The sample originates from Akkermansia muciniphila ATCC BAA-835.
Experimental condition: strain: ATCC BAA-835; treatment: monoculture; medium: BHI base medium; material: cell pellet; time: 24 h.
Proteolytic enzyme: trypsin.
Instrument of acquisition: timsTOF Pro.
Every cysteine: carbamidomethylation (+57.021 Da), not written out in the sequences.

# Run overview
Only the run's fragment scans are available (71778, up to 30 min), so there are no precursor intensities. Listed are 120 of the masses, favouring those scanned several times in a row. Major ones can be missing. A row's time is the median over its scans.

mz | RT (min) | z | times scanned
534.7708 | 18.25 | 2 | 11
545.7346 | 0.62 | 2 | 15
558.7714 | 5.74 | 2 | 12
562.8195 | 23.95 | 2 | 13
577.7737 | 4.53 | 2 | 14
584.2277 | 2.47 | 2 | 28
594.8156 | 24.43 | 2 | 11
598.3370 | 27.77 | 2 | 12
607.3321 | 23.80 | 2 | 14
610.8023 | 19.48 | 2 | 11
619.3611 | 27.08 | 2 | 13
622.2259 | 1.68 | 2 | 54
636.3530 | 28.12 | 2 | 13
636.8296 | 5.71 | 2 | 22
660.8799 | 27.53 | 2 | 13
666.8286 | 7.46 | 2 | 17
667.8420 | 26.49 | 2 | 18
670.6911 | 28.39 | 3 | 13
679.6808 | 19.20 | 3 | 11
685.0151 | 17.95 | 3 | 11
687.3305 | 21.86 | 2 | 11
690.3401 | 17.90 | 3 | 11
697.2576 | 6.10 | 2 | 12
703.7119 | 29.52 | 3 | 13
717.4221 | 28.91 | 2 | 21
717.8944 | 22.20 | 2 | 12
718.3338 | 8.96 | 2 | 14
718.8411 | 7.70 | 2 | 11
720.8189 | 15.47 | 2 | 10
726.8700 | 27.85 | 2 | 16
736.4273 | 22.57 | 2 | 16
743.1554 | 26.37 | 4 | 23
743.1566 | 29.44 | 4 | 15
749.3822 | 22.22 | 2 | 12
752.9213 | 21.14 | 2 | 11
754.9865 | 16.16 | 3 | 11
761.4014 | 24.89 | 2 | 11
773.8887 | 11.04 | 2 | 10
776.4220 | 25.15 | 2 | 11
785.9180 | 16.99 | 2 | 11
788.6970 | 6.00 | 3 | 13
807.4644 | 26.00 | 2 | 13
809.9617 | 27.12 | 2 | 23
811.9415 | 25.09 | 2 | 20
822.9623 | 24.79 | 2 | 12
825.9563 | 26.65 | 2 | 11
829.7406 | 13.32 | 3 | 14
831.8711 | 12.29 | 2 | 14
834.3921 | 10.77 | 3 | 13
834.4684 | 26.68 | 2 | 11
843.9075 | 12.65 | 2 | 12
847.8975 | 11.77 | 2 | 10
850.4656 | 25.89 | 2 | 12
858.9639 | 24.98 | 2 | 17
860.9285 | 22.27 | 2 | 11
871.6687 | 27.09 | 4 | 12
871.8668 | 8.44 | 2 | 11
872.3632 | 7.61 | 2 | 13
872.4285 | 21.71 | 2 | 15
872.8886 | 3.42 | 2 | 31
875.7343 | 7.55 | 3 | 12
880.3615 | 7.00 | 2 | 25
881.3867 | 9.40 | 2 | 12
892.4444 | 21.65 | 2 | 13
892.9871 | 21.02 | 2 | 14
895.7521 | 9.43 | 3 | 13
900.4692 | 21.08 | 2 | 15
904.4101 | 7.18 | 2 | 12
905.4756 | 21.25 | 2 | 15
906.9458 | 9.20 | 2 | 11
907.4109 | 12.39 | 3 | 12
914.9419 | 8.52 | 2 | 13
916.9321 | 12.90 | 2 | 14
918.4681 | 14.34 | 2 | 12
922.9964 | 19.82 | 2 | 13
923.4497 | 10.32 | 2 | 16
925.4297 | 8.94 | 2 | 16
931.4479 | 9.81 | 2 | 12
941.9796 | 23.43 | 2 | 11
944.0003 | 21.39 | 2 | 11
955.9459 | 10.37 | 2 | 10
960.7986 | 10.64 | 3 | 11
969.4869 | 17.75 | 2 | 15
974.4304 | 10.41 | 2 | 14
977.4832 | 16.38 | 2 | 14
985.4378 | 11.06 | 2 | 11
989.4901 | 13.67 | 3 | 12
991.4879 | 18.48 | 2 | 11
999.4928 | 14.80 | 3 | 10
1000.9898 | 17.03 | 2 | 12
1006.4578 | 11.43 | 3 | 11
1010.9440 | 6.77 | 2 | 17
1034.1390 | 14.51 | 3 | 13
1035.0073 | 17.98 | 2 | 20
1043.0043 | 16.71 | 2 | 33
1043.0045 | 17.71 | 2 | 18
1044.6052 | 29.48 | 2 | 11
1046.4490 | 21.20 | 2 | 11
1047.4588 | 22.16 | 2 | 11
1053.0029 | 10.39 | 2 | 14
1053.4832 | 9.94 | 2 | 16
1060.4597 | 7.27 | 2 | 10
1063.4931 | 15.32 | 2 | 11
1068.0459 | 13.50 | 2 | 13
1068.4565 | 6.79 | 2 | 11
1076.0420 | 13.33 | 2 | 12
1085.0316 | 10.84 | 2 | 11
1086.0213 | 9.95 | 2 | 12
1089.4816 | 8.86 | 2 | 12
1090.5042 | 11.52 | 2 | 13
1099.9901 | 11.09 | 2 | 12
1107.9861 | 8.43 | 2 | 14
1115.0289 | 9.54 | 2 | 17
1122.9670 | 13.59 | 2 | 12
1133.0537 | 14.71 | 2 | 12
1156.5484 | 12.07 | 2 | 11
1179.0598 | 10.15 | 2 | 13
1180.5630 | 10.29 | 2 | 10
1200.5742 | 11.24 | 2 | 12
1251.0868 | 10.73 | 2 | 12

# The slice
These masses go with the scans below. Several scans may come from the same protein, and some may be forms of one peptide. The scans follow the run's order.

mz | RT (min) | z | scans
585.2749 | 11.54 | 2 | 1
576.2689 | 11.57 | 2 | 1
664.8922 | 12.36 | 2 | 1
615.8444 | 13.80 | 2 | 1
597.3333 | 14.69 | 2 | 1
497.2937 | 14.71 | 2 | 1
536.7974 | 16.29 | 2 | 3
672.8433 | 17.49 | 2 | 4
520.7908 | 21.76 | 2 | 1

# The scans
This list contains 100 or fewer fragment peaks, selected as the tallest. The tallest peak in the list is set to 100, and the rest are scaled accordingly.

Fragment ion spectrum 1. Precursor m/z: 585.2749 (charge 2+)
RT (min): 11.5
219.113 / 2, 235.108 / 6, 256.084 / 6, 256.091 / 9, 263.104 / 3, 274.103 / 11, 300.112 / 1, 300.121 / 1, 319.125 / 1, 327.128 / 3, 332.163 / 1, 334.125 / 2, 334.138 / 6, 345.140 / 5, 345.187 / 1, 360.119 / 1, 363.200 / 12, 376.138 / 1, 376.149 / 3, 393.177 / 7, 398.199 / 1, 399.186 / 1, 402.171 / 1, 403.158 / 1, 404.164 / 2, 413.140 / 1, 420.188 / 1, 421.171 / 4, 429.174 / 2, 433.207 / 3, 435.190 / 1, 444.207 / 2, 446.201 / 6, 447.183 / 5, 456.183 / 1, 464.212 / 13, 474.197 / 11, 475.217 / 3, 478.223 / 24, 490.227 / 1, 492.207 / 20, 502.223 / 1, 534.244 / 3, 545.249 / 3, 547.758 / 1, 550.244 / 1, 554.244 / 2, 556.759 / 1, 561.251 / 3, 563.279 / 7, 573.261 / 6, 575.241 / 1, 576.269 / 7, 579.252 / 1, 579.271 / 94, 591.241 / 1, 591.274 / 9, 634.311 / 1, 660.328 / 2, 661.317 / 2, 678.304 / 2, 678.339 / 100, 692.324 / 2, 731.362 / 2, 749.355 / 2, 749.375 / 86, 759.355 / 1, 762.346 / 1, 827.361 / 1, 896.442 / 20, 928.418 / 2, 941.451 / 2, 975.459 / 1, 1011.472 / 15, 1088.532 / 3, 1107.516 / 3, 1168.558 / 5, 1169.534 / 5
Best hit: GTDFAVTDTSR (0.99)
Protein: GreA/GreB family elongation factor (Amuc_0531, B2UNZ9)
Assignments: 363.200 is y3; 478.223 is y4; 579.271 is y5; 678.339 is y6; 749.375 is y7; 896.442 is y8; 1011.472 is y9; 556.759 is y10^2+; 274.103 is b3; 421.171 is b4; 492.207 is b5; 591.274 is b6; 692.324 is b7; 345.187 is y3-H2O; 660.328 is y6-H2O; 661.317 is y6-NH3; 731.362 is y7-H2O; 547.758 is y10-H2O^2+; 256.091 is b3-H2O; 403.158 is b4-H2O; 474.197 is b5-H2O; 573.261 is b6-H2O; 393.177 is a4; 464.212 is a5; 563.279 is a6; 576.269 is precursor-H2O^2+; 1169.534 is precursor; 219.113 is FA internal; 235.108 is DF-CO internal; 263.104 is DF internal; 334.138 is DFA internal; 433.207 is DFAV internal

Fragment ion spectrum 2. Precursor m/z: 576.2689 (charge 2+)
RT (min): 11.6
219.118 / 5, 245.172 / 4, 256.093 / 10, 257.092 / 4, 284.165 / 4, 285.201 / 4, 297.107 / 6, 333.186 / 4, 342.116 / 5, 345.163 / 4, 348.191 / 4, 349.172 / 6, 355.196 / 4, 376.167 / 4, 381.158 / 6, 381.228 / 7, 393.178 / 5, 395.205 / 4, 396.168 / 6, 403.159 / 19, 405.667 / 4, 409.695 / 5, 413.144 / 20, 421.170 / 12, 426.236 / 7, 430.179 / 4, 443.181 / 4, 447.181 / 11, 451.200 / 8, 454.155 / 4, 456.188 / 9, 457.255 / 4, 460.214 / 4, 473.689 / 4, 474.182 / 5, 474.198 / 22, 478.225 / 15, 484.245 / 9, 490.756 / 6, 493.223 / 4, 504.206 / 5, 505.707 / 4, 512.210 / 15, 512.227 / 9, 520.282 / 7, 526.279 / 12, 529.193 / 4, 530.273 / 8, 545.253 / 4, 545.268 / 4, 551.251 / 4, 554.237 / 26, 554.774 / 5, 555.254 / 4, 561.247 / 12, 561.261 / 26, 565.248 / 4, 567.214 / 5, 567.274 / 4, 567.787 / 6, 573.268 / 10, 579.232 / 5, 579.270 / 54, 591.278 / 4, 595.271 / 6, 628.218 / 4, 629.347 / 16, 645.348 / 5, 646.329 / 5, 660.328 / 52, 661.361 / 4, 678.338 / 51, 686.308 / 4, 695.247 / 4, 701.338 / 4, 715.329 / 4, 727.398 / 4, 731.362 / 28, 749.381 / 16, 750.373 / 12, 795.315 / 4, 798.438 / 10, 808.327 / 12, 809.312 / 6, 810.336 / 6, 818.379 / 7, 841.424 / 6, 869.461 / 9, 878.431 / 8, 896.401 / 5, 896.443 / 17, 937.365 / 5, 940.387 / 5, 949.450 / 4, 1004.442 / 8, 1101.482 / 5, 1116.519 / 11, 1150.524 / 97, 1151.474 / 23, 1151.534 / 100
Against scan 1, the neutral mass is about 18.01 Da lighter. Recurring here: scan 1's y4, y5, y6, y7 and y8. Shifted by that mass: that scan's b3 to 256.093, b4 to 403.159, b5 to 474.198, b6 to 573.268.
Best hit: GT(-h2o)DFAVTDTSR (0.70); alternatively GTD(-h2o)FAVTDTSR (0.15)
Protein: GreA/GreB family elongation factor (Amuc_0531, B2UNZ9)
Assignments under the best match: 478.225 is y4; 579.270 is y5; 678.338 is y6; 749.381 is y7; 896.443 is y8; 256.093 is b3; 403.159 is b4; 474.198 is b5; 573.268 is b6; 460.214 is y4-H2O; 561.261 is y5-H2O; 660.328 is y6-H2O; 731.362 is y7-H2O; 878.431 is y8-H2O; 456.188 is b5-H2O; 555.254 is b6-H2O; 545.268 is a6; 567.274 is precursor-H2O^2+; 1151.534 is precursor

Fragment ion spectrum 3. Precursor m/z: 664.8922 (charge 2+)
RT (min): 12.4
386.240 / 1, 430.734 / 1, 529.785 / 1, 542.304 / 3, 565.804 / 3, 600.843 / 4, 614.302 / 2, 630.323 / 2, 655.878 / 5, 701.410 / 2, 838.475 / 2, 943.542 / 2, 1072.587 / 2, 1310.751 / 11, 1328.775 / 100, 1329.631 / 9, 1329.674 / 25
Best hit: KKELEELVNVK (0.90)
Protein: GreA/GreB family elongation factor (Amuc_0531, B2UNZ9)
Assignments: 701.410 is y6; 943.542 is y8; 1072.587 is y9; 600.843 is y10^2+; 386.240 is b3; 542.304 is b9^2+; 655.878 is precursor-H2O^2+; 1328.775 is precursor

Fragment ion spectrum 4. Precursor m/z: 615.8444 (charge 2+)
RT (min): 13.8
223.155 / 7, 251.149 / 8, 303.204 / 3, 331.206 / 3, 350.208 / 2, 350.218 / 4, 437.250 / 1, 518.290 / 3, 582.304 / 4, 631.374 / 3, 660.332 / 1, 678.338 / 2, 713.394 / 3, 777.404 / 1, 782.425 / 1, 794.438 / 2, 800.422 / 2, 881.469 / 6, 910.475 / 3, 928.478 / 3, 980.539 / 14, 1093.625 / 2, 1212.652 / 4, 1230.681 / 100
Best hit: HIVSYLSQVGK (0.99)
Protein: GreA/GreB family elongation factor (Amuc_0531, B2UNZ9)
Assignments: 303.204 is y3; 518.290 is y5; 631.374 is y6; 794.438 is y7; 881.469 is y8; 980.539 is y9; 1093.625 is y10; 251.149 is b2; 350.218 is b3; 437.250 is b4; 713.394 is b6; 800.422 is b7; 928.478 is b8; 777.404 is y7-NH3; 582.304 is b5-H2O; 782.425 is b7-H2O; 910.475 is b8-H2O; 223.155 is a2; 1230.681 is precursor

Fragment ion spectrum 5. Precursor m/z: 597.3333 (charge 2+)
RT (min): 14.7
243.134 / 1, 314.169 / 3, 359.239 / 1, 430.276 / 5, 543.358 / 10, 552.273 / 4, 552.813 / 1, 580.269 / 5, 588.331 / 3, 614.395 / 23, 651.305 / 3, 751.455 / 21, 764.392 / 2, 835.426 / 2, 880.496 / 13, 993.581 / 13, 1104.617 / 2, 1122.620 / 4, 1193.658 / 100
Best hit: AELEHALALAR (0.99)
Protein: GreA/GreB family elongation factor (Amuc_0531, B2UNZ9)
Assignments: 359.239 is y3; 430.276 is y4; 543.358 is y5; 614.395 is y6; 751.455 is y7; 880.496 is y8; 993.581 is y9; 1122.620 is y10; 314.169 is b3; 580.269 is b5; 651.305 is b6; 764.392 is b7; 835.426 is b8; 1104.617 is y10-H2O; 552.813 is y10-H2O^2+; 552.273 is a5; 588.331 is precursor-H2O^2+; 1193.658 is precursor; 243.134 is EL internal

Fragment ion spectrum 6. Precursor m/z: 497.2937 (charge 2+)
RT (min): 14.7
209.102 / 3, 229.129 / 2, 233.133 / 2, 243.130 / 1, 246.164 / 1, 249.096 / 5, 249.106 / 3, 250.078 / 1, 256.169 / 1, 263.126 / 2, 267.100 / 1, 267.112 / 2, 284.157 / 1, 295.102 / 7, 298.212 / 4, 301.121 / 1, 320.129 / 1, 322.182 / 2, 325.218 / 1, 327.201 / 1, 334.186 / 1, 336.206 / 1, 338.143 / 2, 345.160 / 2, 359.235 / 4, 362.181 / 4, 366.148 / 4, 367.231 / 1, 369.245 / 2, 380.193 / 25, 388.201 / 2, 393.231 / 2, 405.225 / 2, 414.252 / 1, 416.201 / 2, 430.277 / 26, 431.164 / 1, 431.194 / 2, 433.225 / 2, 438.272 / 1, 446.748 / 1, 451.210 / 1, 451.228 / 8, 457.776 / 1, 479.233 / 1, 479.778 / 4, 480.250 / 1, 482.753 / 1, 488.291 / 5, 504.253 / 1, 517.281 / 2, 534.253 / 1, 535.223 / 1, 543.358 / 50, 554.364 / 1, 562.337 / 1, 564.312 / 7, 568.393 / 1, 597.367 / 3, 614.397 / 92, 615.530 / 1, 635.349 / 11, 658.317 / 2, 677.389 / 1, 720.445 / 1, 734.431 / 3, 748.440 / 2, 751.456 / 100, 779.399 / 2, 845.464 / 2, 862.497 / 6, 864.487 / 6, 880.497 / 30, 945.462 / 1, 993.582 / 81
Relative to scan 5, this peptide measures about 200.08 Da lighter. Recurring here: scan 5's y3, y4, y5, y6, y7 and y8. Shifted by that mass: scan 5's b5 to 380.193 (b3 here), b6 to 451.228 (b4 here), b7 to 564.312 (b5 here), b8 to 635.349 (b6 here).
Best hit: LEHALALAR (0.99)
Protein: GreA/GreB family elongation factor (Amuc_0531, B2UNZ9)
Assignments: 359.235 is y3; 430.277 is y4; 543.358 is y5; 614.397 is y6; 751.456 is y7; 880.497 is y8; 243.130 is b2; 380.193 is b3; 451.228 is b4; 564.312 is b5; 635.349 is b6; 748.440 is b7; 229.129 is y2-NH3; 597.367 is y6-NH3; 734.431 is y7-NH3; 862.497 is y8-H2O; 362.181 is b3-H2O; 488.291 is precursor-H2O^2+; 993.582 is precursor; 209.102 is HA internal; 298.212 is LAL internal; 338.143 is EHA internal

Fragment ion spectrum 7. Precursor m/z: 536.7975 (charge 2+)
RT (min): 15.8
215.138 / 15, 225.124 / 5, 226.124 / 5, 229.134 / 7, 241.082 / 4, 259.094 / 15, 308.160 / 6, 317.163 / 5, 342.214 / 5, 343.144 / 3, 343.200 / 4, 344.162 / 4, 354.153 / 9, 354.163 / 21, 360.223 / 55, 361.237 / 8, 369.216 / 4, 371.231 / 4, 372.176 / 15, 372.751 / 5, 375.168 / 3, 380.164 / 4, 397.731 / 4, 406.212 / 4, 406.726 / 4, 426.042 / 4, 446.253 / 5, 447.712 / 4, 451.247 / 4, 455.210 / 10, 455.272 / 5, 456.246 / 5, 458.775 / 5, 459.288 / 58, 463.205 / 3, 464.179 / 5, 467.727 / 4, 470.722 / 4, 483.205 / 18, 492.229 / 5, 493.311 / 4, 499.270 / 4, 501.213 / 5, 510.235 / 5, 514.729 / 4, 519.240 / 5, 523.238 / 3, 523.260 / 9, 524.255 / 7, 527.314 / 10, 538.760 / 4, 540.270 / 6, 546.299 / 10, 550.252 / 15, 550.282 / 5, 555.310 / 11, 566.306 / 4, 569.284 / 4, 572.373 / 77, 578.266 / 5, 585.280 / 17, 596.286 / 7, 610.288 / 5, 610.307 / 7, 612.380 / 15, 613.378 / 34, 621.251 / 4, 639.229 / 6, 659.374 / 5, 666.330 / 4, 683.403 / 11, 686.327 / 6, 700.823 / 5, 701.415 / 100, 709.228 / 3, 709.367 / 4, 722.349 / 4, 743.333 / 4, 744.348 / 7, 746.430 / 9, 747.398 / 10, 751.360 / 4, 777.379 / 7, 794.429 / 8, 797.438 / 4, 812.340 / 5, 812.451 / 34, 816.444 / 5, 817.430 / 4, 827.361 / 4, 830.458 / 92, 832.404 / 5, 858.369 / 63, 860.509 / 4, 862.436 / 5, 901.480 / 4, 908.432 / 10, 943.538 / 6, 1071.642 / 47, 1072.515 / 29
Best hit: ELEELVNVK (0.99)
Protein: GreA/GreB family elongation factor (Amuc_0531, B2UNZ9)
Assignments: 360.223 is y3; 459.288 is y4; 572.373 is y5; 701.415 is y6; 830.458 is y7; 943.538 is y8; 372.176 is b3; 501.213 is b4; 342.214 is y3-H2O; 343.200 is y3-NH3; 683.403 is y6-H2O; 812.451 is y7-H2O; 406.726 is y7-H2O^2+; 225.124 is b2-H2O; 354.163 is b3-H2O; 483.205 is b4-H2O; 596.286 is b5-H2O; 215.138 is a2; 456.246 is ELVN internal

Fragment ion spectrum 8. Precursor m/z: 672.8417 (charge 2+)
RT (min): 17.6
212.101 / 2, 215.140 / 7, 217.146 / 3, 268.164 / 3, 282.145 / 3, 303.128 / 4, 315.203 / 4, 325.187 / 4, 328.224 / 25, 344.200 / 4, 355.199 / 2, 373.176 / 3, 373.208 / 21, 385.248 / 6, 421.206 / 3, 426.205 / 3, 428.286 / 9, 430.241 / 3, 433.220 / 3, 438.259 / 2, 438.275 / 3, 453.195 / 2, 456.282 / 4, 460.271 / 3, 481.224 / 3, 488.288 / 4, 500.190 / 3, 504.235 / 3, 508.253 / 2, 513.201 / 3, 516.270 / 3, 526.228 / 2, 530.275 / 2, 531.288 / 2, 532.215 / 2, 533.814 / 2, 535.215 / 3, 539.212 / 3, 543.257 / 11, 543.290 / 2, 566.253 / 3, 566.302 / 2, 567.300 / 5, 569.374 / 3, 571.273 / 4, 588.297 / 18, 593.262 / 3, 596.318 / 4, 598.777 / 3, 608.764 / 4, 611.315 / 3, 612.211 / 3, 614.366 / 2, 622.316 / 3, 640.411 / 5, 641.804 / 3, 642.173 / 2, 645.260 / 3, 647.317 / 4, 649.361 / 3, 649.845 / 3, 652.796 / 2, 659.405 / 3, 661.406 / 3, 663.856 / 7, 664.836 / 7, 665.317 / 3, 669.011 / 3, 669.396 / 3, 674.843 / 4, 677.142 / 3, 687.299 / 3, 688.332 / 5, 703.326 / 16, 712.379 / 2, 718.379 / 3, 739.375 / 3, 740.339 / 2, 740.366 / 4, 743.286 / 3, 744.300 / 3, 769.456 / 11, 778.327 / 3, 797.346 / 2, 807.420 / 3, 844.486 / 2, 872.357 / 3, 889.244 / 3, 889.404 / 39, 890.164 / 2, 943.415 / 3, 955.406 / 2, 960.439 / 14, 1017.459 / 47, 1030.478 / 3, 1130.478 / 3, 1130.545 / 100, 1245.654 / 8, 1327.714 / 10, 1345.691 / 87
Best hit: TILGAWDTNPEK (0.99)
Protein: GreA/GreB family elongation factor (Amuc_0531, B2UNZ9)
Assignments: 373.208 is y3; 588.297 is y5; 703.326 is y6; 889.404 is y7; 960.439 is y8; 1017.459 is y9; 1130.545 is y10; 622.316 is y11^2+; 215.140 is b2; 328.224 is b3; 385.248 is b4; 456.282 is b5; 355.199 is y3-H2O; 571.273 is y5-NH3; 943.415 is y8-NH3; 438.275 is b5-H2O; 739.375 is b7-H2O; 428.286 is a5; 212.101 is NP internal

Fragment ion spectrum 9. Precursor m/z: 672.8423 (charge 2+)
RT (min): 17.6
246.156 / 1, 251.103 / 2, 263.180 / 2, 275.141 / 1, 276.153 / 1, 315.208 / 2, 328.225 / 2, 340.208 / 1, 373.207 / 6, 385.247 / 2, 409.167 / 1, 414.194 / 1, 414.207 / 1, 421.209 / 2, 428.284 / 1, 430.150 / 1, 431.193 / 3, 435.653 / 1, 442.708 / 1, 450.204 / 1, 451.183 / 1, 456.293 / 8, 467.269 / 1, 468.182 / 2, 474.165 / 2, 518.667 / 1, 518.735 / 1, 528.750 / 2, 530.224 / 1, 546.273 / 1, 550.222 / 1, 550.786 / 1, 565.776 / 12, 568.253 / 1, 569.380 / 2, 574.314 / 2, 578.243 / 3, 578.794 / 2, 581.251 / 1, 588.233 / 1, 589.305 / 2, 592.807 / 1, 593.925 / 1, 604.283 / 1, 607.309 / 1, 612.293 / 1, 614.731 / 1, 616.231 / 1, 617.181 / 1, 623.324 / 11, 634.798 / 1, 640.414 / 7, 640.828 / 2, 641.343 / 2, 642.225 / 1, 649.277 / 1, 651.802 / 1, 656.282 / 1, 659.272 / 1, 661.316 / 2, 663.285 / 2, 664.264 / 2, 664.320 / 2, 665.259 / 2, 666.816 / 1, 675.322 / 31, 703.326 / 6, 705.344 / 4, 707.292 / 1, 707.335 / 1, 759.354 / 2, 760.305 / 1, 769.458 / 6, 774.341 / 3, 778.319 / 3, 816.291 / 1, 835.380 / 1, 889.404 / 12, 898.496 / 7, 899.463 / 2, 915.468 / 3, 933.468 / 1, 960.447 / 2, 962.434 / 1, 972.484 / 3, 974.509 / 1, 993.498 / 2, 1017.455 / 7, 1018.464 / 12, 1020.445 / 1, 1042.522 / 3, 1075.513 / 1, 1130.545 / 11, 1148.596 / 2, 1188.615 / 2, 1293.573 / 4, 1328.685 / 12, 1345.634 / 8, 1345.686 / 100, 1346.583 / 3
Same precursor as scan 8 and at about the same time. Shared peaks include that scan's b3, b4, y3, y6, y7, y8, y9 and y10.
Best hit: TILGAWDTNPEK (0.99)
Protein: GreA/GreB family elongation factor (Amuc_0531, B2UNZ9)
Assignments: 276.153 is y2; 373.207 is y3; 703.326 is y6; 889.404 is y7; 960.447 is y8; 1017.455 is y9; 1130.545 is y10; 565.776 is y10^2+; 328.225 is b3; 385.247 is b4; 972.484 is b9; 664.320 is precursor-NH3^2+

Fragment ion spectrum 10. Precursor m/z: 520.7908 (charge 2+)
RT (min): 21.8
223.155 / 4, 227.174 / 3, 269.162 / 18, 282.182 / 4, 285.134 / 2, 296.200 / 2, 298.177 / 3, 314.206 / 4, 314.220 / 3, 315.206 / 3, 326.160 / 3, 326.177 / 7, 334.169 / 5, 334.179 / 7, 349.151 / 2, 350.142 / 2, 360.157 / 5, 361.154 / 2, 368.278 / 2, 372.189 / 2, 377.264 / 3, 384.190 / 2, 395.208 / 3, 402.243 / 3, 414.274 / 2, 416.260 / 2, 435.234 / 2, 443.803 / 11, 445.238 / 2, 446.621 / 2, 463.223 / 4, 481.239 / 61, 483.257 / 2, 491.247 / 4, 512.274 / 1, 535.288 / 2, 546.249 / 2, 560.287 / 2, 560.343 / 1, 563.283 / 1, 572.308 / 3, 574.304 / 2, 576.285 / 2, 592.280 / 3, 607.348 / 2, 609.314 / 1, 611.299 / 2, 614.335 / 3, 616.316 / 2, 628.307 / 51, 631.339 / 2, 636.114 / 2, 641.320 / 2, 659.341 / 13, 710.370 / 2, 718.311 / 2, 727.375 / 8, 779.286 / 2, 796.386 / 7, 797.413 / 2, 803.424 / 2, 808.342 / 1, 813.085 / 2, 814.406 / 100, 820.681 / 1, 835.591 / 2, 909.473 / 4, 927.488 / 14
Best hit: IISVFPDLH (0.99)
Protein: GreA/GreB family elongation factor (Amuc_0531, B2UNZ9)
Assignments: 269.162 is y2; 384.190 is y3; 481.239 is y4; 628.307 is y5; 727.375 is y6; 814.406 is y7; 927.488 is y8; 227.174 is b2; 314.206 is b3; 560.343 is b5; 909.473 is y8-H2O; 296.200 is b3-H2O; 512.274 is precursor-NH3^2+; 360.157 is FPD internal

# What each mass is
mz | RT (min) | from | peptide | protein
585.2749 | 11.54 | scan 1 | GTDFAVTDTSR | GreA/GreB family elongation factor (B2UNZ9)
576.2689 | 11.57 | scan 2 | GT(-h2o)DFAVTDTSR (site uncertain) | GreA/GreB family elongation factor (B2UNZ9)
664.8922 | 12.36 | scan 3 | KKELEELVNVK | GreA/GreB family elongation factor (B2UNZ9)
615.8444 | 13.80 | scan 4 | HIVSYLSQVGK | GreA/GreB family elongation factor (B2UNZ9)
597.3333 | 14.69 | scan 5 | AELEHALALAR | GreA/GreB family elongation factor (B2UNZ9)
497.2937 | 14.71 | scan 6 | LEHALALAR | GreA/GreB family elongation factor (B2UNZ9)
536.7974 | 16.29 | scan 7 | ELEELVNVK | GreA/GreB family elongation factor (B2UNZ9)
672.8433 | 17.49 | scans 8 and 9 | TILGAWDTNPEK | GreA/GreB family elongation factor (B2UNZ9)
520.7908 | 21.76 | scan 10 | IISVFPDLH | GreA/GreB family elongation factor (B2UNZ9)

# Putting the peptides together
- Scans 1, 2, 3, 4, 5, 6, 7, 8, 9 and 10: 8 peptides of GreA/GreB family elongation factor (Amuc_0531, B2UNZ9). These scans cover residues 434-442, 470-480, 518-539 and 560-582 of its 615 residues.